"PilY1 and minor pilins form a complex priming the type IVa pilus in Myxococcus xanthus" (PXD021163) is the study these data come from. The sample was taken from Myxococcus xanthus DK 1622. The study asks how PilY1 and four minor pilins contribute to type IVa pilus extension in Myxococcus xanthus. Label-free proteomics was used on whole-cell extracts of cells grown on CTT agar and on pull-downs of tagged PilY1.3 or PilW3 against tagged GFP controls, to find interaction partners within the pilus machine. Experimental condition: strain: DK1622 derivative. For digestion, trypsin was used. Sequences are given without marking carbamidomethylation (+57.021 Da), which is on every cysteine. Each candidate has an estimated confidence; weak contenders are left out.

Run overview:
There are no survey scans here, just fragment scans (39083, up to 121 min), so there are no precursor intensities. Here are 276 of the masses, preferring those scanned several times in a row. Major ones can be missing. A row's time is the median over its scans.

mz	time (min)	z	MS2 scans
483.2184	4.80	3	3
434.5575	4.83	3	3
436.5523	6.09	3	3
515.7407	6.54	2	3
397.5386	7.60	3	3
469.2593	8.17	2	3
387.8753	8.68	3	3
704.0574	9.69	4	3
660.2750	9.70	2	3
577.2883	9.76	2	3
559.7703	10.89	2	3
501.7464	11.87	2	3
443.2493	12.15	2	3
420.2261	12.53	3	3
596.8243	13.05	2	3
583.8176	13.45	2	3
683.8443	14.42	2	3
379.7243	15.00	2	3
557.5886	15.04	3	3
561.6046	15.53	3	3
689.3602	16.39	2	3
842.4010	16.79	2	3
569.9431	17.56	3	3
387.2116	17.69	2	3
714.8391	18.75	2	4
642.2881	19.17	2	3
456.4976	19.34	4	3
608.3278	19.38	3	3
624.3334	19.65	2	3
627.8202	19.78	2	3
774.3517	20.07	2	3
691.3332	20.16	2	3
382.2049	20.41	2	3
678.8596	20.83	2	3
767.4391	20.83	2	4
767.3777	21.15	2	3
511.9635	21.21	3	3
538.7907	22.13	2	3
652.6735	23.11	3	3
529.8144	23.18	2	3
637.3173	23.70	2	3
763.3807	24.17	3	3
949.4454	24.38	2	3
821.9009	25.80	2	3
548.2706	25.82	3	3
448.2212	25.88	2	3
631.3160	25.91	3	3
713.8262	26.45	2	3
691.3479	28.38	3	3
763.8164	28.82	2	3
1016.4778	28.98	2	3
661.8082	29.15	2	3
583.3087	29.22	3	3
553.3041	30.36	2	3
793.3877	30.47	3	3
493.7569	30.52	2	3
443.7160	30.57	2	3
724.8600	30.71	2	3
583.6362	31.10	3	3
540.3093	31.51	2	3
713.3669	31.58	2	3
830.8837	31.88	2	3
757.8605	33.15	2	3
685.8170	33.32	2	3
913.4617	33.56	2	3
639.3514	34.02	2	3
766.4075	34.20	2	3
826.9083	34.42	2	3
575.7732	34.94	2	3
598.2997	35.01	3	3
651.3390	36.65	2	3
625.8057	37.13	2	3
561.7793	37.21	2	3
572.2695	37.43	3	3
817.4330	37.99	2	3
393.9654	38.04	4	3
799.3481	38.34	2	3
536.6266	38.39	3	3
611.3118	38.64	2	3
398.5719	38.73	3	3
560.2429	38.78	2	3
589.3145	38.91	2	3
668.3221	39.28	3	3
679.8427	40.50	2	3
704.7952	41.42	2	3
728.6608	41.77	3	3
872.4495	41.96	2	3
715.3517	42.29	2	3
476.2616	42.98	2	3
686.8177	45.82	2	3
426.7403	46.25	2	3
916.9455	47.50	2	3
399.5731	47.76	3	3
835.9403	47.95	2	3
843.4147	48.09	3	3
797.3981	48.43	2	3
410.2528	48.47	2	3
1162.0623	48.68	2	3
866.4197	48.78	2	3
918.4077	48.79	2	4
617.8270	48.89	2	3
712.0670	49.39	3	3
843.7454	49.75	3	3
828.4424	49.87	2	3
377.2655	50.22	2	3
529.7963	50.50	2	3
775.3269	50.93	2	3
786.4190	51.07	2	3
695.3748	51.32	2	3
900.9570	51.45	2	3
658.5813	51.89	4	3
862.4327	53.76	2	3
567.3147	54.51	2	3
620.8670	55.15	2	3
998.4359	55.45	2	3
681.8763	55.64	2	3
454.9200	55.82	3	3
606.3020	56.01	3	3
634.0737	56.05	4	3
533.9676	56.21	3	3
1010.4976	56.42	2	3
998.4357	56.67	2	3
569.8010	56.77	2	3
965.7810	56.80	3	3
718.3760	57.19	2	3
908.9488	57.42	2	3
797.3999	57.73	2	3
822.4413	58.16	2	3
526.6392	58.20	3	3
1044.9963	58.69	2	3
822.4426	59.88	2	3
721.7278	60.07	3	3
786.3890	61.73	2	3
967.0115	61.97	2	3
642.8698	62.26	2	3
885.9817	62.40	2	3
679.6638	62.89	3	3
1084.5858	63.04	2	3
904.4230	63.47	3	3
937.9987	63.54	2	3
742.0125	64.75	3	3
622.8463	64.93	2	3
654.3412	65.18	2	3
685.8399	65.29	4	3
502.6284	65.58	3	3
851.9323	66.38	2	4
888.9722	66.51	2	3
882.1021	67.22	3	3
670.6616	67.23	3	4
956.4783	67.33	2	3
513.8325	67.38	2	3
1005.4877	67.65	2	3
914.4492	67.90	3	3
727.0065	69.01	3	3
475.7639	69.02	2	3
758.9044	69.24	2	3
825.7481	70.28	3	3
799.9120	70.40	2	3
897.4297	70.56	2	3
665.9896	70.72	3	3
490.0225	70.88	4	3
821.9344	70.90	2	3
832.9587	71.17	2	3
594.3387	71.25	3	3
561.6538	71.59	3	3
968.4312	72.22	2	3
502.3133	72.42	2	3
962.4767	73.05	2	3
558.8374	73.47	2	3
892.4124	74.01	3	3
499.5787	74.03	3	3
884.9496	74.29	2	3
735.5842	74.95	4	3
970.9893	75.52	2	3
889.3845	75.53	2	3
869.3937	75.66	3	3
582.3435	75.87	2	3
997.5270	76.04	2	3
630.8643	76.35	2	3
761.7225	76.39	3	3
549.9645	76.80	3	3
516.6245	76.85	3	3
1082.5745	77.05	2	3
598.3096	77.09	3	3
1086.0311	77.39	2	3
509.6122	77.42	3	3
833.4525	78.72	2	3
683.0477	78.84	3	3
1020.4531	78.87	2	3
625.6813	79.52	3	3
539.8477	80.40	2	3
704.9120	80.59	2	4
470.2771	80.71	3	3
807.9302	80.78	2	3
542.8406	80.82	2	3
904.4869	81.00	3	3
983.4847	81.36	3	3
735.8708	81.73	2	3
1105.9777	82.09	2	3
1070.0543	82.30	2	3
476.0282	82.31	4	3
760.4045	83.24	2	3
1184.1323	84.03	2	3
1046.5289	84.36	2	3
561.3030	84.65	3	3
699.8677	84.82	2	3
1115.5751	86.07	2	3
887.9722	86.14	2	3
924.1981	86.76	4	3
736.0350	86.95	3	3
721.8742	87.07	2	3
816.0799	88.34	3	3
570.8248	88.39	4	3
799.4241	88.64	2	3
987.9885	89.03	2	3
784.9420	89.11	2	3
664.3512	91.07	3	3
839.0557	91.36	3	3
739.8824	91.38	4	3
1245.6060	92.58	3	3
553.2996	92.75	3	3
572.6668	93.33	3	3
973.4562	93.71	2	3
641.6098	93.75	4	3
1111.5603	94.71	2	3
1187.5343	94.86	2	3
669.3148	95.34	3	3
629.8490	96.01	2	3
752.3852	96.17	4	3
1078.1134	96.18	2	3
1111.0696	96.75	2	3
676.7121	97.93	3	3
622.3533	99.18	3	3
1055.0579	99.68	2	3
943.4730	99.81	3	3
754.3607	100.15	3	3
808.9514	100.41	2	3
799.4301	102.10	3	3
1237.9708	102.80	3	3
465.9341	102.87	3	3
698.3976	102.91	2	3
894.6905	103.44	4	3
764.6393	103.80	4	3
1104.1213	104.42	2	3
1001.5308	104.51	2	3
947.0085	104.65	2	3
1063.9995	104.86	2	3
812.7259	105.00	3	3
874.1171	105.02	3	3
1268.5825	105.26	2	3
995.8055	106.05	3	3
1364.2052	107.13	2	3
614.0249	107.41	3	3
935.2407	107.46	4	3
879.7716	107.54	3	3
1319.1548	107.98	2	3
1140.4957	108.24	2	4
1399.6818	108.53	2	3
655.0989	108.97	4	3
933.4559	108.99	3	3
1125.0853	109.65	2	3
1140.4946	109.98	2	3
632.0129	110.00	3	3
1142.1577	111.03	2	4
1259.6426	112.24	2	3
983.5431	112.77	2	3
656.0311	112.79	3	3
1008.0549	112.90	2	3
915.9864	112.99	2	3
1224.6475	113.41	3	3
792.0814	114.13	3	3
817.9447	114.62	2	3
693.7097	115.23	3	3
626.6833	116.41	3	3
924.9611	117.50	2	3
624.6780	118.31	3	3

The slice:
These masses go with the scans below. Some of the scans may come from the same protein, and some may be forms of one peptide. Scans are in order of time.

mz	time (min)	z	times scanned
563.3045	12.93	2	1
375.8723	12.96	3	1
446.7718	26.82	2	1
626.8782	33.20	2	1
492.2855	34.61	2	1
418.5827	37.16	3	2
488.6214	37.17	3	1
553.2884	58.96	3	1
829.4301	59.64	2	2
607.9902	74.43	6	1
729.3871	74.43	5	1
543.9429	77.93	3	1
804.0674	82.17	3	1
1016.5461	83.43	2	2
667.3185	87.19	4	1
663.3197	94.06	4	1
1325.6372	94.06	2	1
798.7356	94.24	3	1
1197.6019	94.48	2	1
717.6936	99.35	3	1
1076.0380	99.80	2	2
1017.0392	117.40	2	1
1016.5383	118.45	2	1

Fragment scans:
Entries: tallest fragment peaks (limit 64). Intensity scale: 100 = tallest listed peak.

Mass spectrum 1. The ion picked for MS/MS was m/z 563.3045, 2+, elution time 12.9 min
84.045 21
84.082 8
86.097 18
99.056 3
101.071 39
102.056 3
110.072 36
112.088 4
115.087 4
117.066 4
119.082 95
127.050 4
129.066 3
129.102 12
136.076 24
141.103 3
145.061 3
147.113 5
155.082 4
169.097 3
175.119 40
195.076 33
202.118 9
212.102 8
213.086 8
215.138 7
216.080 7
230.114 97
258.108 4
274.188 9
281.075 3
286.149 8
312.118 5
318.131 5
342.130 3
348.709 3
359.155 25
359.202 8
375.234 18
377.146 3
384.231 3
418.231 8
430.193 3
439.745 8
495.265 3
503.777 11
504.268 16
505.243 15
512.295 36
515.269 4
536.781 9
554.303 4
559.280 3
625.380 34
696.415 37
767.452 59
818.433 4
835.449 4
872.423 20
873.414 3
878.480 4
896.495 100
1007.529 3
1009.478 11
Call: TQEAALHTVR [firm]
Protein: Protein arginine N-methyltransferase domain-containing protein (MXAN_4412, Q1D440)
Interpreted peaks: 84.045 immonium E-H2O; 86.097 immonium L/I; 101.071 immonium Q; 102.056 immonium E; 110.072 immonium H; 112.088 immonium R-NH3; 175.119 y1; 202.118 a2; 212.102 b2-H2O; 213.086 b2-NH3; 230.114 b2; 258.108 int(QE); 274.188 y2; 342.130 b3-NH3; 348.709 y6²⁺; 359.155 b3; 375.234 y3; 384.231 y7²⁺; 430.193 b4; 439.745 y8-H2O²⁺; 495.265 y4-NH3; 503.777 y9-H2O²⁺; 504.268 y9-NH3²⁺; 512.295 y4; 554.303 prec-H2O²⁺; 625.380 y5; 696.415 y6; 767.452 y7; 878.480 y8-H2O; 896.495 y8; 1007.529 y9-NH3
Further peaks fit a co-eluting peptide: GSQAAYVHGQQAESPR, 3+, precursor 562.61. Ions: 145.061 b2; 359.202 y3; 559.280 y5; 872.423 y8; 1009.478 y9

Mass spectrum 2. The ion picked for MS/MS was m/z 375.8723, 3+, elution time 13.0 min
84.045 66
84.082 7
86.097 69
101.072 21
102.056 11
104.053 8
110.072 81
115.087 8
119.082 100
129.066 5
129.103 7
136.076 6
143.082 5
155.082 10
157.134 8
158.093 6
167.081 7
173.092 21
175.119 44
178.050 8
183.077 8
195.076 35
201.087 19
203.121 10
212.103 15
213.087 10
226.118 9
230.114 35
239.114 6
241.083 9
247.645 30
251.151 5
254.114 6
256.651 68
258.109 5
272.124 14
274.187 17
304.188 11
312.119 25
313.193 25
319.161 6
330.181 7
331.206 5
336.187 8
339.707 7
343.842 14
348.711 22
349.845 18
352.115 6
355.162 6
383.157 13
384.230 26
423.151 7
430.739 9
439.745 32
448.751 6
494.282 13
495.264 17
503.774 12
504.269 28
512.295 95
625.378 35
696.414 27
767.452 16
Same neutral mass as scan 1, in a different charge state and at about the same time. Recurring here: scan 1's y1, y2, y4, y5, y6, y6²⁺, y7 and y7²⁺.
Call: TQEAALHTVR [firm]
Protein: Protein arginine N-methyltransferase domain-containing protein (MXAN_4412, Q1D440)
Interpreted peaks: 84.045 immonium E-H2O; 86.097 immonium L/I; 101.072 immonium Q; 102.056 immonium E; 110.072 immonium H; 115.087 int(AA-CO); 143.082 int(AA); 158.093 y1-NH3; 173.092 int(EA-CO); 175.119 y1; 183.077 int(EA-H2O); 201.087 int(EA); 212.103 b2-H2O; 213.087 b2-NH3; 230.114 b2; 239.114 int(HT); 247.645 y4-H2O²⁺; 251.151 int(LH); 254.114 int(EAA-H2O); 256.651 y4²⁺; 258.109 int(QE); 272.124 int(EAA); 274.187 y2; 304.188 y5-H2O²⁺; 313.193 y5²⁺; 339.707 y6-H2O²⁺; 348.711 y6²⁺; 384.230 y7²⁺; 439.745 y8-H2O²⁺; 448.751 y8²⁺; 494.282 y4-H2O; 495.264 y4-NH3; 503.774 y9-H2O²⁺; 504.269 y9-NH3²⁺; 512.295 y4; 625.378 y5; 696.414 y6; 767.452 y7

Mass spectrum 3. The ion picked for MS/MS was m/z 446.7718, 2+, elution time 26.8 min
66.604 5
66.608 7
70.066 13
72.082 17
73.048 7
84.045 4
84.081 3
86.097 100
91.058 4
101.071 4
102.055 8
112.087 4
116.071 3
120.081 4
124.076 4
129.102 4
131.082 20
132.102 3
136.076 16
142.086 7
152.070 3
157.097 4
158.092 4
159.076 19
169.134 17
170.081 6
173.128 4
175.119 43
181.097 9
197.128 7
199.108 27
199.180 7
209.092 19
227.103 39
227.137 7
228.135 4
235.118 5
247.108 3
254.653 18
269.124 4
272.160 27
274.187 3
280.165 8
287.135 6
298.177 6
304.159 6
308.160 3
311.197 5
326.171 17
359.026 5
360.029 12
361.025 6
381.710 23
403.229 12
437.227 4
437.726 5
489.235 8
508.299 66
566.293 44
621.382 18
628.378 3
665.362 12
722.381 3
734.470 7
Call: SAILPHVR [firm]
Protein: Protein arginine N-methyltransferase domain-containing protein (MXAN_4412, Q1D440)
Interpreted peaks: 70.066 immonium P; 72.082 immonium V; 86.097 immonium L/I; 112.087 immonium R-NH3; 131.082 a2; 158.092 y1-NH3; 159.076 b2; 175.119 y1; 235.118 int(PH); 254.653 y4²⁺; 272.160 b3; 274.187 y2; 311.197 y5²⁺; 508.299 y4; 621.382 y5; 734.470 y6

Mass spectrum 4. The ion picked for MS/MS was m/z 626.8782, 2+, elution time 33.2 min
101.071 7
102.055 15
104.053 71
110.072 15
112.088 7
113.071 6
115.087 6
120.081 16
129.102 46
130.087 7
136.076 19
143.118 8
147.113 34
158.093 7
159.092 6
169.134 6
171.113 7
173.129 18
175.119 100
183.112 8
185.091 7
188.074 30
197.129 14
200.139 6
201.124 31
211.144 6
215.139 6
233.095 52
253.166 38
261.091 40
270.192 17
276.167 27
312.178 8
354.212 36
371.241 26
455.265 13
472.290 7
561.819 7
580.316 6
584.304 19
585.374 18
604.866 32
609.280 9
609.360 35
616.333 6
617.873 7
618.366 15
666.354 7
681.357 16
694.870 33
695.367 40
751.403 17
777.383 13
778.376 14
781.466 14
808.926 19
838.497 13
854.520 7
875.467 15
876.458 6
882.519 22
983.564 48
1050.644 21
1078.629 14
Call: LRGNNILTPVR [firm]
Protein: Protein arginine N-methyltransferase domain-containing protein (MXAN_4412, Q1D440)
Interpreted peaks: 112.088 immonium R-NH3; 158.093 y1-NH3; 175.119 y1; 253.166 b2-NH3; 270.192 b2; 354.212 y3-NH3; 371.241 y3; 455.265 y4-NH3; 472.290 y4; 561.819 y10-NH3²⁺; 585.374 y5; 617.873 prec-H2O²⁺; 618.366 prec-NH3²⁺; 781.466 b7; 854.520 a8; 882.519 b8; 983.564 y9; 1050.644 a10; 1078.629 b10

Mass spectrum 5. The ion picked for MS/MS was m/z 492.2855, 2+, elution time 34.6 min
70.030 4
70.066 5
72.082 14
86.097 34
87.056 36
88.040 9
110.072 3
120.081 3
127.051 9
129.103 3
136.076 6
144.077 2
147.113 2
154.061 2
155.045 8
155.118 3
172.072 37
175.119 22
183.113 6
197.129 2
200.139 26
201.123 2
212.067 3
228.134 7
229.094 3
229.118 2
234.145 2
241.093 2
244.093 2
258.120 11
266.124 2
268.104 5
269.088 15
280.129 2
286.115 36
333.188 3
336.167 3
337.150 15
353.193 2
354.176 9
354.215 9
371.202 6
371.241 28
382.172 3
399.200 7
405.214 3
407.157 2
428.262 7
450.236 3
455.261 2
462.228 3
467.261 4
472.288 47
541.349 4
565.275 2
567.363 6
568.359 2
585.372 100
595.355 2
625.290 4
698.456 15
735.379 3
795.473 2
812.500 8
Relative to scan 4, the neutral mass is about 269.19 Da lighter. Recurring here: that scan's y1, y3, y4 and y5.
Call: GNNILTPVR [firm]
Protein: Protein arginine N-methyltransferase domain-containing protein (MXAN_4412, Q1D440)
Interpreted peaks: 70.066 immonium P; 72.082 immonium V; 86.097 immonium L/I; 87.056 immonium N; 144.077 a2; 154.061 b2-H2O; 155.045 b2-NH3; 172.072 b2; 175.119 y1; 197.129 int(PV); 228.134 y4-NH3²⁺; 229.094 int(NN); 258.120 a3; 268.104 b3-H2O; 269.088 b3-NH3; 286.115 b3; 354.215 y3-NH3; 371.202 a4; 371.241 y3; 382.172 b4-NH3; 399.200 b4; 455.261 y4-NH3; 472.288 y4; 567.363 y5-H2O; 585.372 y5; 698.456 y6; 795.473 y7-NH3; 812.500 y7

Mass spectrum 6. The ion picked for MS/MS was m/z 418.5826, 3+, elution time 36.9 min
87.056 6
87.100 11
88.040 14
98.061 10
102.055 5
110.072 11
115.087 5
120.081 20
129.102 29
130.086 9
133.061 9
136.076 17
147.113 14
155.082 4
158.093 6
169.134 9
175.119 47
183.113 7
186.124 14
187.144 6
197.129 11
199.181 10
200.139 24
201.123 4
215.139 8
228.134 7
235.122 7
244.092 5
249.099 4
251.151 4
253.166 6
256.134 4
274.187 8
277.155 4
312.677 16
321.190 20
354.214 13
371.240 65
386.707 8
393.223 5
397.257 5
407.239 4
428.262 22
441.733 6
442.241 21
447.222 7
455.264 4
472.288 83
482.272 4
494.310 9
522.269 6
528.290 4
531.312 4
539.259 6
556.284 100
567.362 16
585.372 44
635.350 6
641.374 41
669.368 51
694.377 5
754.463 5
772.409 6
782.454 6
Relative to scan 4, this peptide measures about 0.98 Da heavier. The peaks in common include that scan's y1, y3, y4 and y5. Moved by the same mass: that scan's b7 to 782.454.
Call: LRGN[Deamidated]NILTPVR [good] or LRGNN[Deamidated]ILTPVR [speculative]
Protein: Protein arginine N-methyltransferase domain-containing protein (MXAN_4412, Q1D440)
Interpreted peaks under the best match: 87.056 immonium N; 158.093 y1-NH3; 169.134 int(PV-CO); 175.119 y1; 186.124 y3²⁺; 187.144 int(LT-CO); 197.129 int(PV); 215.139 int(LT); 228.134 y4-NH3²⁺; 253.166 b2-NH3; 274.187 y2; 354.214 y3-NH3; 371.240 y3; 442.241 b4; 455.264 y4-NH3; 472.288 y4; 482.272 b9-NH3²⁺; 528.290 a5; 531.312 b10-H2O²⁺; 539.259 b5-NH3; 556.284 b5; 567.362 y5-H2O; 585.372 y5; 641.374 a6; 669.368 b6; 782.454 b7

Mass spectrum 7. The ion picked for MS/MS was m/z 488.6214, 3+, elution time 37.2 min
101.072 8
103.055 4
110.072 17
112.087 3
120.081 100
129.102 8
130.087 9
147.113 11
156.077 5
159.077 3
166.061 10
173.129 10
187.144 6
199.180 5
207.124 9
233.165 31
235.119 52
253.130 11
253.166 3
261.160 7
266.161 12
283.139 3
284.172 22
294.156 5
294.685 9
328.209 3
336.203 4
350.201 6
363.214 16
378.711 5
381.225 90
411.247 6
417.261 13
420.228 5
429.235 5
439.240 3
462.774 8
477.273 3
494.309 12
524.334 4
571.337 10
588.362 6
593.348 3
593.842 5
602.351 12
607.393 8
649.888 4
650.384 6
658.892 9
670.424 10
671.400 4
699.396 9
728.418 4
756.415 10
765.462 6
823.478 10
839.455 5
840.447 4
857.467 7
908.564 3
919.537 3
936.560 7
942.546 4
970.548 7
Call: FLRPGQGTLIPHK [firm]
Protein: Protein arginine N-methyltransferase domain-containing protein (MXAN_4412, Q1D440)
Interpreted peaks: 101.072 immonium Q; 110.072 immonium H; 112.087 immonium R-NH3; 120.081 immonium F; 129.102 y1-H2O; 130.087 y1-NH3; 147.113 y1; 159.077 int(GT); 207.124 int(PH-CO); 233.165 a2; 235.119 int(PH); 261.160 b2; 266.161 y2-H2O; 283.139 int(PGQ); 284.172 y2; 350.201 b6²⁺; 363.214 y3-H2O; 378.711 b7²⁺; 381.225 y3; 417.261 b3; 420.228 b8-H2O²⁺; 429.235 b8²⁺; 439.240 int(RPGQ); 494.309 y4; 571.337 b5; 593.348 y11-H2O²⁺; 593.842 y11-NH3²⁺; 602.351 y11²⁺; 607.393 y5; 649.888 y12-H2O²⁺; 650.384 y12-NH3²⁺; 658.892 y12²⁺; 671.400 a6; 699.396 b6; 728.418 a7; 756.415 b7; 765.462 y7; 839.455 b8-H2O; 857.467 b8; 942.546 a9; 970.548 b9

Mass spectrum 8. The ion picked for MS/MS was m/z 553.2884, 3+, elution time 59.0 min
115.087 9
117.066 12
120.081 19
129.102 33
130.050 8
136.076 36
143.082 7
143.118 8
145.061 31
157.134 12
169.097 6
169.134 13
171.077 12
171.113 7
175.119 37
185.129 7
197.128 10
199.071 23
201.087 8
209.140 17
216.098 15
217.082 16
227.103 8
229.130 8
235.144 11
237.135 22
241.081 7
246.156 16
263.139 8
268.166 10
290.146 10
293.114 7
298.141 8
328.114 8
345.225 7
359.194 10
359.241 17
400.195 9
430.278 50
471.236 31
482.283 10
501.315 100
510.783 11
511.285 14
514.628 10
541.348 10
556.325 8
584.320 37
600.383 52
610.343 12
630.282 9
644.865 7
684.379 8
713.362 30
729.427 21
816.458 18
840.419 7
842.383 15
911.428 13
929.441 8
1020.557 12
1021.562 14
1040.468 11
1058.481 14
Call: HVYALEESEVAALAR [firm]
Protein: Protein arginine N-methyltransferase domain-containing protein (MXAN_4412, Q1D440)
Interpreted peaks: 115.087 int(AA-CO); 136.076 immonium Y; 143.082 int(AA); 143.118 int(VA-CO); 157.134 int(AL-CO); 171.113 int(VA); 175.119 y1; 185.129 int(AL); 199.071 int(ES-H2O); 209.140 a2; 217.082 int(ES); 229.130 y2-NH3; 235.144 int(VY-CO); 237.135 b2; 246.156 y2; 263.139 int(VY); 359.241 y3; 400.195 b3; 430.278 y4; 471.236 b4; 501.315 y5; 556.325 a5; 584.320 b5; 600.383 y6; 713.362 b6; 729.427 y7; 816.458 y8; 911.428 b8-H2O; 929.441 b8; 1040.468 b9-H2O; 1058.481 b9
Further peaks fit a co-eluting peptide: SGAAEYLVKPVAPEALQHAVR, 4+, precursor 552.31. Ions: 145.061 b2; 216.098 b3; 345.225 y3; 482.283 y4; 610.343 y5; 1020.557 y9

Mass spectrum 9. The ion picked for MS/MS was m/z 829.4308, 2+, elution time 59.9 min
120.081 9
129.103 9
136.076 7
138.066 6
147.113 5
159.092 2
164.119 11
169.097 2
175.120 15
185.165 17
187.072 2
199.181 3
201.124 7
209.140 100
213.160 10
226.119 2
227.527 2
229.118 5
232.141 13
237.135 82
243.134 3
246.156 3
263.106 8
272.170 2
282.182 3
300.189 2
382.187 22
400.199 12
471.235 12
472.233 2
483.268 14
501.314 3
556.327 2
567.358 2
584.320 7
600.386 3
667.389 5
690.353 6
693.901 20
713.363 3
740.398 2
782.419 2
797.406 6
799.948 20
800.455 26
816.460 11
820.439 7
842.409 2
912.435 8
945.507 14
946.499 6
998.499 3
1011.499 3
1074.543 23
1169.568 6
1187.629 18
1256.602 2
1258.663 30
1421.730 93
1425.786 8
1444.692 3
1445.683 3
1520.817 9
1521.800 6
Same neutral mass as scan 8, at another charge. Recurring here: that scan's b4, b5, b6, y1, y2, y5, y6 and y8.
Call: HVYALEESEVAALAR [firm]
Protein: Protein arginine N-methyltransferase domain-containing protein (MXAN_4412, Q1D440)
Interpreted peaks: 136.076 immonium Y; 175.120 y1; 201.124 int(EV-CO); 209.140 a2; 229.118 int(EV); 237.135 b2; 243.134 int(LE); 246.156 y2; 382.187 b3-H2O; 400.199 b3; 471.235 b4; 501.314 y5; 556.327 a5; 584.320 b5; 600.386 y6; 713.363 b6; 816.460 y8; 842.409 b7; 945.507 y9; 1074.543 y10; 1187.629 y11; 1258.663 y12; 1421.730 y13

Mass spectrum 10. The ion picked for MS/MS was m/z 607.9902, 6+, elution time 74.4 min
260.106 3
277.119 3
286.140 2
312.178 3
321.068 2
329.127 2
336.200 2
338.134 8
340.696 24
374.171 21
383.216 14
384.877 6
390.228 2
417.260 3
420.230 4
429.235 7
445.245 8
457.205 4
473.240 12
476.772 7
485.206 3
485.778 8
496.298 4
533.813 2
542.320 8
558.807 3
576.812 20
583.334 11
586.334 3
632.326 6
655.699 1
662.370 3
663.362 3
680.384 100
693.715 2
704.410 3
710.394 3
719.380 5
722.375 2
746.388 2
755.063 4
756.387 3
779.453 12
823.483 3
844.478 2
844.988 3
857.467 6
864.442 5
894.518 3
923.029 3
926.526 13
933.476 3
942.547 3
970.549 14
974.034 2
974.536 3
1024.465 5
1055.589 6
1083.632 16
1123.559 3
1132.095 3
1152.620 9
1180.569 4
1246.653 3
Compared with scan 7, the neutral mass is about 2179.06 Da heavier. Shared peaks include scan 7's b3, b8, b8²⁺ and b9.
Call: FLRPGQGTLIPHKIEVCCVGVEPEFVPSIAHR [firm]
Protein: Protein arginine N-methyltransferase domain-containing protein (MXAN_4412, Q1D440)
Interpreted peaks: 260.106 int(VC); 277.119 int(EF); 286.140 int(GVE); 312.178 y2; 321.068 int(CC); 340.696 y6²⁺; 374.171 int(PEF); 383.216 y3; 384.877 y10³⁺; 390.228 y7²⁺; 417.260 b3; 420.230 b8-H2O²⁺; 429.235 b8²⁺; 473.240 int(PEFV); 476.772 b9-H2O²⁺; 485.778 b9²⁺; 496.298 y4; 533.813 b10-NH3²⁺; 542.320 b10²⁺; 576.812 y10²⁺; 583.334 y5; 632.326 y11-H2O²⁺; 662.370 y6-H2O; 663.362 y6-NH3; 680.384 y6; 704.410 int(PHKIEV); 719.380 y13²⁺; 755.063 b20³⁺; 779.453 y7; 844.478 b15²⁺; 857.467 b8; 926.526 y8; 942.547 a9; 970.549 b9; 974.034 b17²⁺; 974.536 b17²⁺+i; 1083.632 b10; 1132.095 b20²⁺; 1152.620 y10

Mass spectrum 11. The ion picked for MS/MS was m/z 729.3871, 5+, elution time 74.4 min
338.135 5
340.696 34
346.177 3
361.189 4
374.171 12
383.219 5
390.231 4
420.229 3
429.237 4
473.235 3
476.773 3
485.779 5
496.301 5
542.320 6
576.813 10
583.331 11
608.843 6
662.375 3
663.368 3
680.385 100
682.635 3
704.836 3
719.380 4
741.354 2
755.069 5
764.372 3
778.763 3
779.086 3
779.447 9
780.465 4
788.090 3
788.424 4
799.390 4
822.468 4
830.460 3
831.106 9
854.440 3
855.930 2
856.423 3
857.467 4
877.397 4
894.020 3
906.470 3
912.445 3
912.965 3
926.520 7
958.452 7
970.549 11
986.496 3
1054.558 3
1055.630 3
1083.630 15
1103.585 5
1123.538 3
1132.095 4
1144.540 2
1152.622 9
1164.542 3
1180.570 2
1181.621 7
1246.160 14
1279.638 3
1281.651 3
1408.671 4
Same neutral mass as scan 10, in a different charge state and at about the same time. Shared peaks include scan 10's y6, y6²⁺, y7, y7²⁺, y8, y10, y10²⁺ and y13²⁺.
Call: FLRPGQGTLIPHKIEVCCVGVEPEFVPSIAHR [good]
Protein: Protein arginine N-methyltransferase domain-containing protein (MXAN_4412, Q1D440)
Interpreted peaks: 340.696 y6²⁺; 374.171 int(PEF); 383.219 y3; 390.231 y7²⁺; 420.229 b8-H2O²⁺; 429.237 b8²⁺; 476.773 b9-H2O²⁺; 485.779 b9²⁺; 496.301 y4; 542.320 b10²⁺; 576.813 y10²⁺; 583.331 y5; 662.375 y6-H2O; 680.385 y6; 719.380 y13²⁺; 755.069 b20³⁺; 779.447 y7; 788.090 b21³⁺; 788.424 b21³⁺+i; 831.106 b22³⁺; 857.467 b8; 894.020 b16²⁺; 906.470 b24³⁺; 926.520 y8; 970.549 b9; 1083.630 b10; 1103.585 b19²⁺; 1132.095 b20²⁺; 1152.622 y10; 1181.621 b21²⁺; 1246.160 b22²⁺; 1281.651 y11

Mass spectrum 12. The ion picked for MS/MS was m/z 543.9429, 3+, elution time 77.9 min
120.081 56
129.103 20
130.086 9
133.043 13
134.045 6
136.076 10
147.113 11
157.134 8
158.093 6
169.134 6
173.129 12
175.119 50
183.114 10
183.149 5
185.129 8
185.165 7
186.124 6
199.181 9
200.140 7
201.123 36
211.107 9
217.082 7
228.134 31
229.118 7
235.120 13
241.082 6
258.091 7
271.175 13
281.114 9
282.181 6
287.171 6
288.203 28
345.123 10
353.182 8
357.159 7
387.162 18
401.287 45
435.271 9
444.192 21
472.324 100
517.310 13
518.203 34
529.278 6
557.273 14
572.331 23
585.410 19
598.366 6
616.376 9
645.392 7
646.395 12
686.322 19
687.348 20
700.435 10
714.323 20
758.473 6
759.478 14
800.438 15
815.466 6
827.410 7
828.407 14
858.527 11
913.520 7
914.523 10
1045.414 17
Call: SPCVLEEDDLAILR [firm]
Protein: Protein arginine N-methyltransferase domain-containing protein (MXAN_4412, Q1D440)
Interpreted peaks: 133.043 immonium C(cam); 158.093 y1-NH3; 175.119 y1; 271.175 y2-NH3; 288.203 y2; 345.123 b3; 357.159 int(PCV); 401.287 y3; 444.192 b4; 472.324 y4; 529.278 a5; 557.273 b5; 585.410 y5; 686.322 b6; 700.435 y6; 815.466 y7; 1045.414 b9
Further peaks fit a co-eluting peptide: RDDMPVLIDHFLR, 3+, precursor 542.95. Ions: 387.162 b3; 435.271 y3; 518.203 b4; 572.331 y4; 714.323 b6; 800.438 y6; 827.410 b7; 913.520 y7

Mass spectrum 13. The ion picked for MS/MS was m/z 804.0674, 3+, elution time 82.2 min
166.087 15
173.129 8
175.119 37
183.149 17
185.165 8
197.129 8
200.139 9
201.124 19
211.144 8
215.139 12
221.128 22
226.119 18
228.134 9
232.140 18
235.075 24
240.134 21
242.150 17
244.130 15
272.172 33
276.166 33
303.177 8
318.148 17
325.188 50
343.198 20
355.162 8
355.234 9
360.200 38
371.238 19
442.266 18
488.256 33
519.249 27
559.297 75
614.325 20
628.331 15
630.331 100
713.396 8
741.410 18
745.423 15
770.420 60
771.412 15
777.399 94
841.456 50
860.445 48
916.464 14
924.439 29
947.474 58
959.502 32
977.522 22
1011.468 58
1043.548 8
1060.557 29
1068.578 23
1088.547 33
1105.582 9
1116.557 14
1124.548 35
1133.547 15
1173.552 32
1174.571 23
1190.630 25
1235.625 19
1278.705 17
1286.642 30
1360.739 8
Call: DKVVADLGCGTGILSM[Oxidation]FAAQGGAR [firm]
Protein: Protein arginine N-methyltransferase domain-containing protein (MXAN_4412, Q1D440)
Interpreted peaks: 173.129 int(LS-CO); 175.119 y1; 201.124 int(LS); 226.119 b2-H2O; 235.075 int(SM[Oxidation]); 244.130 b2; 303.177 y3; 325.188 b3-H2O; 343.198 b3; 360.200 y4; 442.266 b4; 488.256 y5; 559.297 y6; 628.331 b6; 630.331 y7; 741.410 b7; 777.399 y8; 924.439 y9; 947.474 y10-CH4SO; 1011.468 y10; 1060.557 y11-CH4SO; 1124.548 y11; 1173.552 b12; 1286.642 b13

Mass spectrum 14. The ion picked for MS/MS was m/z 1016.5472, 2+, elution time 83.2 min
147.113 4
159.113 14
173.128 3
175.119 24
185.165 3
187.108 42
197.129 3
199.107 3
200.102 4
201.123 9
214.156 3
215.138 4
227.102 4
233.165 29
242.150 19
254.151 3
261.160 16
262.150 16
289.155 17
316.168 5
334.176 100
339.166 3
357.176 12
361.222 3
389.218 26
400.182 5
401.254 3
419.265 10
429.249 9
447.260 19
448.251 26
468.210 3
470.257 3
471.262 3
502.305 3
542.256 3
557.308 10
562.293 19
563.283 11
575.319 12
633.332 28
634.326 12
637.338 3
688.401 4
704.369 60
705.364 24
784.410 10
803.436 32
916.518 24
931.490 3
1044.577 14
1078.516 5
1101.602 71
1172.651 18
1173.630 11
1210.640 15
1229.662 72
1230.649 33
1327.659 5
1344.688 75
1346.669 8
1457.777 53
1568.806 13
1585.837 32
Call: SVFIQLDGAGQLVAANSVSR [firm]
Protein: Protein arginine N-methyltransferase domain-containing protein (MXAN_4412, Q1D440)
Interpreted peaks: 159.113 a2; 175.119 y1; 187.108 b2; 214.156 int(IQ-CO); 233.165 int(FI-CO); 242.150 int(IQ); 261.160 int(FI); 262.150 y2; 316.168 b3-H2O; 334.176 b3; 357.176 int(QLD); 361.222 y3; 389.218 int(FIQ); 419.265 a4; 429.249 b4-H2O; 447.260 b4; 448.251 y4; 502.305 int(FIQL); 557.308 b5-H2O; 562.293 y5; 575.319 b5; 633.332 y6; 688.401 b6; 704.369 y7; 784.410 y16-H2O²⁺; 803.436 b7; 916.518 y9; 931.490 b9; 1044.577 y10; 1101.602 y11; 1172.651 y12; 1229.662 b12; 1327.659 y14-NH3; 1344.688 y14; 1457.777 y15; 1568.806 y16-NH3; 1585.837 y16

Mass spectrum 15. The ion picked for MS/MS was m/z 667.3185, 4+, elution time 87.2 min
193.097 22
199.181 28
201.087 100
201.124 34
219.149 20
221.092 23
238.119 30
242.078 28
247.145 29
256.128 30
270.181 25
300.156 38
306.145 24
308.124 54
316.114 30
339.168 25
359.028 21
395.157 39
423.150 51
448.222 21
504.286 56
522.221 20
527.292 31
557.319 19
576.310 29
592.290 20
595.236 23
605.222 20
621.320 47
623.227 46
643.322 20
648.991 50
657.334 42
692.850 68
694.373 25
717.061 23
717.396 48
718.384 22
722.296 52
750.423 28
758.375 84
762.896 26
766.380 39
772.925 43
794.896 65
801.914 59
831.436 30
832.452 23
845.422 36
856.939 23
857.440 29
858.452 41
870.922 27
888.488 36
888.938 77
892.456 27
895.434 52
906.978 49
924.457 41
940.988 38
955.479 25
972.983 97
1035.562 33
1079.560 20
Call: AEDSGYVPASTGFASFALHHWM[Oxidation]LR [firm]
Protein: Protein arginine N-methyltransferase domain-containing protein (MXAN_4412, Q1D440)
Interpreted peaks: 193.097 int(GY-CO); 201.087 b2; 221.092 int(GY); 238.119 int(PAS-H2O); 256.128 int(PAS); 306.145 int(TGF); 308.124 int(SGY); 316.114 b3; 423.150 int(DSGY); 448.222 y6²⁺; 557.319 y4-CH4SO; 595.236 a6; 605.222 b6-H2O; 621.320 y4; 623.227 b6; 648.991 y17³⁺; 657.334 y10²⁺; 692.850 y11²⁺; 722.296 b7; 758.375 y5; 762.896 y13-CH4SO²⁺; 766.380 y12²⁺; 794.896 y13²⁺; 831.436 y6-CH4SO; 845.422 y14²⁺; 856.939 y15-CH4SO²⁺; 857.440 y15-CH4SO²⁺+i; 888.938 y15²⁺; 892.456 y16-CH4SO²⁺; 895.434 y6; 924.457 y16²⁺; 940.988 y17-CH4SO²⁺; 972.983 y17²⁺; 1079.560 y8

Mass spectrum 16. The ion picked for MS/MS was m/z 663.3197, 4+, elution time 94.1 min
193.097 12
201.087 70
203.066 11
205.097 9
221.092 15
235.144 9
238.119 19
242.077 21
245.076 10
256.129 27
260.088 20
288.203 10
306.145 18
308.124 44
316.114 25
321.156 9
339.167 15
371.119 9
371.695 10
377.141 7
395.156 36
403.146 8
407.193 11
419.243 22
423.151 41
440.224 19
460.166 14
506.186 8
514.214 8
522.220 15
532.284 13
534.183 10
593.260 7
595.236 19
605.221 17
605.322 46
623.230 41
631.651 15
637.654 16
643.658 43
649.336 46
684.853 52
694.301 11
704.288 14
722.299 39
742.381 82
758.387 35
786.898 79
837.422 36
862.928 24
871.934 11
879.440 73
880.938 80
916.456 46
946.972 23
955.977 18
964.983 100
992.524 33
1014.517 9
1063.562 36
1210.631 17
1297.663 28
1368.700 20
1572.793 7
Compared with scan 15, the neutral mass is about 16.00 Da lighter. Recurring here: that scan's b2, b3, b6 and b7. Shifted by that mass, divided by the ion's charge: that scan's y4 to 605.322, y5 to 742.381, y6 to 879.440, y6²⁺ to 440.224, y8 to 1063.562.
Call: AEDSGYVPASTGFASFALHHWMLR [firm]
Protein: Protein arginine N-methyltransferase domain-containing protein (MXAN_4412, Q1D440)
Interpreted peaks: 193.097 int(GY-CO); 201.087 b2; 203.066 int(DS); 205.097 int(GF); 221.092 int(GY); 238.119 int(PAS-H2O); 242.077 int(DSG-H2O); 245.076 int(ED); 256.129 int(PAS); 260.088 int(DSG); 288.203 y2; 306.145 int(TGF); 308.124 int(SGY); 316.114 b3; 371.695 y5²⁺; 403.146 b4; 407.193 int(SGYV); 419.243 y3; 423.151 int(DSGY); 440.224 y6²⁺; 460.166 b5; 532.284 y8²⁺; 595.236 a6; 605.221 b6-H2O; 605.322 y4; 623.230 b6; 643.658 y17³⁺; 649.336 y10²⁺; 684.853 y11²⁺; 694.301 a7; 704.288 b7-H2O; 722.299 b7; 742.381 y5; 758.387 y12²⁺; 786.898 y13²⁺; 837.422 y14²⁺; 871.934 y15-H2O²⁺; 879.440 y6; 880.938 y15²⁺; 916.456 y16²⁺; 955.977 y17-H2O²⁺; 964.983 y17²⁺; 992.524 y7; 1014.517 y18²⁺; 1063.562 y8; 1210.631 y9; 1297.663 y10; 1368.700 y11; 1572.793 y13

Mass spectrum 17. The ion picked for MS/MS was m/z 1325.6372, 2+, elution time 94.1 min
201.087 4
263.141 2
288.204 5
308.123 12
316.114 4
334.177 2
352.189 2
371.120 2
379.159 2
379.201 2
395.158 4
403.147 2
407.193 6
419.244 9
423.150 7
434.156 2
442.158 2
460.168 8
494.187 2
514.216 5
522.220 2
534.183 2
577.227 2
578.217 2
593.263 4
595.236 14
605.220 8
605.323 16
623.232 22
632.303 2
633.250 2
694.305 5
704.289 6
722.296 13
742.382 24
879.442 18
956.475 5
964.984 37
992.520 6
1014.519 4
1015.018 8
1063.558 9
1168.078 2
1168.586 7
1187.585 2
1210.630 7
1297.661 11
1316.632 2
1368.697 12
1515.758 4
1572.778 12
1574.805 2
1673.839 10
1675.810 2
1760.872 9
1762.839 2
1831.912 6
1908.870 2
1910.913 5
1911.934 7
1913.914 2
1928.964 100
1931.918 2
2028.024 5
The same neutral mass as scan 16, in a different charge state and at about the same time. Recurring here: scan 16's y7, y8, y9, y10, y11, y13, y17²⁺ and y18²⁺.
Call: AEDSGYVPASTGFASFALHHWMLR [good]
Protein: Protein arginine N-methyltransferase domain-containing protein (MXAN_4412, Q1D440)
Interpreted peaks: 201.087 b2; 263.141 int(YV); 288.204 y2; 308.123 int(SGY); 316.114 b3; 403.147 b4; 407.193 int(SGYV); 419.244 y3; 423.150 int(DSGY); 442.158 b5-H2O; 460.168 b5; 595.236 a6; 605.220 b6-H2O; 605.323 y4; 623.232 b6; 694.305 a7; 704.289 b7-H2O; 722.296 b7; 742.382 y5; 879.442 y6; 956.475 y17-NH3²⁺; 964.984 y17²⁺; 992.520 y7; 1014.519 y18²⁺; 1015.018 y18²⁺+i; 1063.558 y8; 1168.078 y21²⁺; 1210.630 y9; 1297.661 y10; 1316.632 prec-H2O²⁺; 1368.697 y11; 1515.758 y12; 1572.778 y13; 1673.839 y14; 1760.872 y15; 1831.912 y16; 1908.870 b19; 1911.934 y17-NH3; 1928.964 y17; 2028.024 y18

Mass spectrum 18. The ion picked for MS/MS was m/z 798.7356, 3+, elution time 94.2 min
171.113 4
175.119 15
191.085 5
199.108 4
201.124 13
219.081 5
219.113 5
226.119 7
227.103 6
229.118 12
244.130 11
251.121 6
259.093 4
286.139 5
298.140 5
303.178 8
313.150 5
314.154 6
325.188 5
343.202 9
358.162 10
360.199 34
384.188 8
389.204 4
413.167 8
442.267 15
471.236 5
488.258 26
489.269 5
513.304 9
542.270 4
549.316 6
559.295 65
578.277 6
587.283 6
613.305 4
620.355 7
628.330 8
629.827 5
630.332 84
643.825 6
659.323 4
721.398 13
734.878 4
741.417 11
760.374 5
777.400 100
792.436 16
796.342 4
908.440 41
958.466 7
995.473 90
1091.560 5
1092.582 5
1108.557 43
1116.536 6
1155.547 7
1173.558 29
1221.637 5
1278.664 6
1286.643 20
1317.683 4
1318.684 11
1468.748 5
Relative to scan 13, the neutral mass is about 16.00 Da lighter. The peaks in common include that scan's b13, y1, y3, y4, y5, y6, y7 and y8. Moved by the same mass: that scan's y9 to 908.440, y10 to 995.473, y11 to 1108.557.
Call: DKVVADLGCGTGILSMFAAQGGAR [firm]
Protein: Protein arginine N-methyltransferase domain-containing protein (MXAN_4412, Q1D440)
Interpreted peaks: 171.113 int(VA); 175.119 y1; 191.085 int(SM-CO); 201.124 int(LS); 219.081 int(SM); 219.113 int(FA); 226.119 b2-H2O; 227.103 b2-NH3; 229.118 int(DL); 244.130 b2; 286.139 int(VAD); 303.178 y3; 325.188 b3-H2O; 360.199 y4; 389.204 y8²⁺; 442.267 b4; 471.236 y5-NH3; 488.258 y5; 513.304 b5; 542.270 y6-NH3; 559.295 y6; 578.277 b12-H2O²⁺; 587.283 b12²⁺; 613.305 y7-NH3; 628.330 b6; 630.332 y7; 643.825 b13²⁺; 734.878 b15-H2O²⁺; 741.417 b7; 760.374 y8-NH3; 777.400 y8; 908.440 y9; 958.466 b9; 995.473 y10; 1108.557 y11; 1116.536 b11; 1155.547 b12-H2O; 1173.558 b12; 1221.637 y12; 1278.664 y13; 1286.643 b13; 1468.748 b15-H2O

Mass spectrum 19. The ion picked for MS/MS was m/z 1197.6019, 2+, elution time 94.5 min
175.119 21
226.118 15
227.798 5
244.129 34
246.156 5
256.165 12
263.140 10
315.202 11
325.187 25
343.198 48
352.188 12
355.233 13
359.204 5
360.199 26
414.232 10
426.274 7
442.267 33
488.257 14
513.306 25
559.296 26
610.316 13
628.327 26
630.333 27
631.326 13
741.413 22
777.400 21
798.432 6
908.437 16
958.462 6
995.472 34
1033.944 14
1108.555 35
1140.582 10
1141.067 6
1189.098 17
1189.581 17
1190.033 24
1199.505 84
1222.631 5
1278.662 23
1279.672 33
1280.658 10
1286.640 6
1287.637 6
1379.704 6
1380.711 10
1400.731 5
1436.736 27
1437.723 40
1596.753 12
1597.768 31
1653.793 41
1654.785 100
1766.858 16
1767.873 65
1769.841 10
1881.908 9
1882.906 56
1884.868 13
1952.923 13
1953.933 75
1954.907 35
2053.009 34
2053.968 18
Same neutral mass as scan 18, in a different charge state and at about the same time. Recurring here: scan 18's y5, y6, y7, y8, y9, y10, y11 and y13.
Call: DKVVADLGCGTGILSMFAAQGGAR [firm]
Protein: Protein arginine N-methyltransferase domain-containing protein (MXAN_4412, Q1D440)
Interpreted peaks: 175.119 y1; 226.118 b2-H2O; 244.129 b2; 246.156 y2; 315.202 a3; 325.187 b3-H2O; 343.198 b3; 360.199 y4; 442.267 b4; 488.257 y5; 513.306 b5; 559.296 y6; 610.316 b6-H2O; 628.327 b6; 630.333 y7; 631.326 y13-NH3²⁺; 741.413 b7; 777.400 y8; 798.432 b8; 908.437 y9; 958.462 b9; 995.472 y10; 1108.555 y11; 1189.098 prec-NH3²⁺; 1278.662 y13; 1279.672 y13+i; 1286.640 b13; 1287.637 b13+i; 1379.704 y14; 1436.736 y15; 1596.753 y16; 1653.793 y17; 1766.858 y18; 1881.908 y19; 1952.923 y20

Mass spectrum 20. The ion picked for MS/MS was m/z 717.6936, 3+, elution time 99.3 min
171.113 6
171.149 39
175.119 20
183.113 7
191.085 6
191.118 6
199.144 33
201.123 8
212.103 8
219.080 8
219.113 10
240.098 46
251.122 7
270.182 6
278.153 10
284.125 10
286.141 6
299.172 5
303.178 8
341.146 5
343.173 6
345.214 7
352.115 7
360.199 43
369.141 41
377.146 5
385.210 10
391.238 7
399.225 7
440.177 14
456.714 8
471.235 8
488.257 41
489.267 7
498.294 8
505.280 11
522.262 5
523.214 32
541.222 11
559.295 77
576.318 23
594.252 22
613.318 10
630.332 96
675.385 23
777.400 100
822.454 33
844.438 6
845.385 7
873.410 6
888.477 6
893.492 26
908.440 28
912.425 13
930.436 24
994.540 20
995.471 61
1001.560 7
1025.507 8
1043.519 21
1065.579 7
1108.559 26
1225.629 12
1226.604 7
Relative to scan 18, the neutral mass is about 243.13 Da lighter. The peaks in common include scan 18's y4, y5, y6, y7, y8, y9, y10 and y11. Moved by the same mass: scan 18's b4 to 199.144 (b2 here), b5 to 270.182 (b3 here), b6 to 385.210 (b4 here), b7 to 498.294 (b5 here), b11 to 873.410 (b9 here).
Call: VVADLGCGTGILSMFAAQGGAR [firm]
Protein: Protein arginine N-methyltransferase domain-containing protein (MXAN_4412, Q1D440)
Interpreted peaks: 171.113 int(VA); 171.149 a2; 175.119 y1; 183.113 int(LS-H2O); 191.085 int(SM-CO); 191.118 int(FA-CO); 199.144 b2; 201.123 int(LS); 219.080 int(SM); 219.113 int(FA); 270.182 b3; 286.141 int(VAD); 303.178 y3; 343.173 y4-NH3; 360.199 y4; 385.210 b4; 399.225 int(VADL); 471.235 y5-NH3; 488.257 y5; 498.294 b5; 559.295 y6; 630.332 y7; 777.400 y8; 873.410 b9; 908.440 y9; 912.425 b10-H2O; 930.436 b10; 995.471 y10; 1025.507 b11-H2O; 1043.519 b11; 1108.559 y11; 1225.629 b13-H2O

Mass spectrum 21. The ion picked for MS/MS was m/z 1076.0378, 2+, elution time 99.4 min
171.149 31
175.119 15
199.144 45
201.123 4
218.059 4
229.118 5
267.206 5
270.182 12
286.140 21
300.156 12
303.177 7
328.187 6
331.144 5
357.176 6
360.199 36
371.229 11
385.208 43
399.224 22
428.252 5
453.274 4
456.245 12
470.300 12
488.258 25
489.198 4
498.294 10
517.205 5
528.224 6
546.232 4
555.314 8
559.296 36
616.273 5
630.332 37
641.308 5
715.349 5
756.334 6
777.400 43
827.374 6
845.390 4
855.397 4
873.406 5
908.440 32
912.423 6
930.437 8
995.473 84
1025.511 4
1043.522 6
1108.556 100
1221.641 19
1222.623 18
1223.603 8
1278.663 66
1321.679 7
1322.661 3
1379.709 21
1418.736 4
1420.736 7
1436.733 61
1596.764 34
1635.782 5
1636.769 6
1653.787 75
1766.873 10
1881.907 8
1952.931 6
Same neutral mass as scan 20, at another charge and at about the same time. Shared peaks include scan 20's y4, y5, y6, y7, y8, y9, y10 and y11.
Call: VVADLGCGTGILSMFAAQGGAR [firm]
Protein: Protein arginine N-methyltransferase domain-containing protein (MXAN_4412, Q1D440)
Interpreted peaks: 171.149 a2; 175.119 y1; 199.144 b2; 201.123 int(LS); 218.059 int(GC); 229.118 int(DL); 270.182 b3; 286.140 int(VAD); 300.156 int(ADL); 303.177 y3; 331.144 int(LGC); 357.176 int(ADLG); 360.199 y4; 371.229 int(GILS); 385.208 b4; 399.224 int(VADL); 470.300 a5; 488.258 y5; 498.294 b5; 555.314 b6; 559.296 y6; 630.332 y7; 715.349 b7; 777.400 y8; 855.397 b9-H2O; 873.406 b9; 908.440 y9; 912.423 b10-H2O; 930.437 b10; 995.473 y10; 1025.511 b11-H2O; 1043.522 b11; 1108.556 y11; 1221.641 y12; 1278.663 y13; 1379.709 y14; 1436.733 y15; 1596.764 y16; 1635.782 y17-H2O; 1636.769 y17-NH3; 1653.787 y17; 1766.873 y18; 1881.907 y19; 1952.931 y20

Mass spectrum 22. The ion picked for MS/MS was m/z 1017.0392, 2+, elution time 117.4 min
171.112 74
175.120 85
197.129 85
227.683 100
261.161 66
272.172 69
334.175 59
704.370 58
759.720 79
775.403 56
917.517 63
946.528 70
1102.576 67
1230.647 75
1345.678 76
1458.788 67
Call: SVFIQLDGAGQ[Deamidated]LVAANSVSR [tentative] or SVFIQLDGAGQLVAAN[Deamidated]SVSR [speculative]
Protein: Protein arginine N-methyltransferase domain-containing protein (MXAN_4412, Q1D440), if the peptide is right
Interpreted peaks under the best match: 175.120 y1; 334.175 b3; 704.370 y7; 1102.576 y11; 1230.647 b12; 1345.678 y14

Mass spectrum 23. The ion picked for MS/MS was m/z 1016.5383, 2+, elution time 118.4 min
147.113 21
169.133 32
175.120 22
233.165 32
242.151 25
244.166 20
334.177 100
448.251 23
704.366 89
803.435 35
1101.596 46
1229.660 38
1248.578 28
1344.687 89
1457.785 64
Same precursor as scan 14, but 35 min later. Shared peaks include that scan's b7, b12, y1, y4, y7, y11, y14 and y15.
Call: SVFIQLDGAGQLVAANSVSR [good]
Protein: Protein arginine N-methyltransferase domain-containing protein (MXAN_4412, Q1D440)
Interpreted peaks: 175.120 y1; 242.151 int(IQ); 334.177 b3; 448.251 y4; 704.366 y7; 803.435 b7; 1101.596 y11; 1229.660 b12; 1344.687 y14; 1457.785 y15

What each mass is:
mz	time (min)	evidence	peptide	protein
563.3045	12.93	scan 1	TQEAALHTVR	Protein arginine N-methyltransferase domain-containing protein (Q1D440)
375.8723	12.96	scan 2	TQEAALHTVR	Protein arginine N-methyltransferase domain-containing protein (Q1D440)
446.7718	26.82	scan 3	SAILPHVR	Protein arginine N-methyltransferase domain-containing protein (Q1D440)
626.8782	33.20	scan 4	LRGNNILTPVR	Protein arginine N-methyltransferase domain-containing protein (Q1D440)
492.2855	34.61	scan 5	GNNILTPVR	Protein arginine N-methyltransferase domain-containing protein (Q1D440)
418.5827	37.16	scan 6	LRGN[Deamidated]NILTPVR (site uncertain)	Protein arginine N-methyltransferase domain-containing protein (Q1D440)
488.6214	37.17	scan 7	FLRPGQGTLIPHK	Protein arginine N-methyltransferase domain-containing protein (Q1D440)
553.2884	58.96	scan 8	HVYALEESEVAALAR	Protein arginine N-methyltransferase domain-containing protein (Q1D440)
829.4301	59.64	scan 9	HVYALEESEVAALAR	Protein arginine N-methyltransferase domain-containing protein (Q1D440)
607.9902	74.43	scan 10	FLRPGQGTLIPHKIEVCCVGVEPEFVPSIAHR	Protein arginine N-methyltransferase domain-containing protein (Q1D440)
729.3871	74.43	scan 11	FLRPGQGTLIPHKIEVCCVGVEPEFVPSIAHR	Protein arginine N-methyltransferase domain-containing protein (Q1D440)
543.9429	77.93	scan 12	SPCVLEEDDLAILR	Protein arginine N-methyltransferase domain-containing protein (Q1D440)
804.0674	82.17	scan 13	DKVVADLGCGTGILSM[Oxidation]FAAQGGAR	Protein arginine N-methyltransferase domain-containing protein (Q1D440)
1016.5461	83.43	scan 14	SVFIQLDGAGQLVAANSVSR	Protein arginine N-methyltransferase domain-containing protein (Q1D440)
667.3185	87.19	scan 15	AEDSGYVPASTGFASFALHHWM[Oxidation]LR	Protein arginine N-methyltransferase domain-containing protein (Q1D440)
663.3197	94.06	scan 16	AEDSGYVPASTGFASFALHHWMLR	Protein arginine N-methyltransferase domain-containing protein (Q1D440)
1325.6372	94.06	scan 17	AEDSGYVPASTGFASFALHHWMLR	Protein arginine N-methyltransferase domain-containing protein (Q1D440)
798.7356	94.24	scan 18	DKVVADLGCGTGILSMFAAQGGAR	Protein arginine N-methyltransferase domain-containing protein (Q1D440)
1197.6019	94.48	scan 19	DKVVADLGCGTGILSMFAAQGGAR	Protein arginine N-methyltransferase domain-containing protein (Q1D440)
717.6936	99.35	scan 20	VVADLGCGTGILSMFAAQGGAR	Protein arginine N-methyltransferase domain-containing protein (Q1D440)
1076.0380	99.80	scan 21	VVADLGCGTGILSMFAAQGGAR	Protein arginine N-methyltransferase domain-containing protein (Q1D440)
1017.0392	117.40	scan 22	SVFIQLDGAGQ[Deamidated]LVAANSVSR (only a guess)	Protein arginine N-methyltransferase domain-containing protein (Q1D440), if the peptide is right
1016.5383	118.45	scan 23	SVFIQLDGAGQLVAANSVSR	Protein arginine N-methyltransferase domain-containing protein (Q1D440)

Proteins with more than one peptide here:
- Scans 1, 2, 3, 4, 5, 6, 7, 8, 9, 10, 11, 12, 13, 14, 15, 16, 17, 18, 19, 20, 21 and 23: 12 peptides of Protein arginine N-methyltransferase domain-containing protein (MXAN_4412, Q1D440). These scans cover residues 36-69, 76-85, 102-112, 117-140, 150-196 and 252-283 of its 437 residues. Scan 22 may belong here too.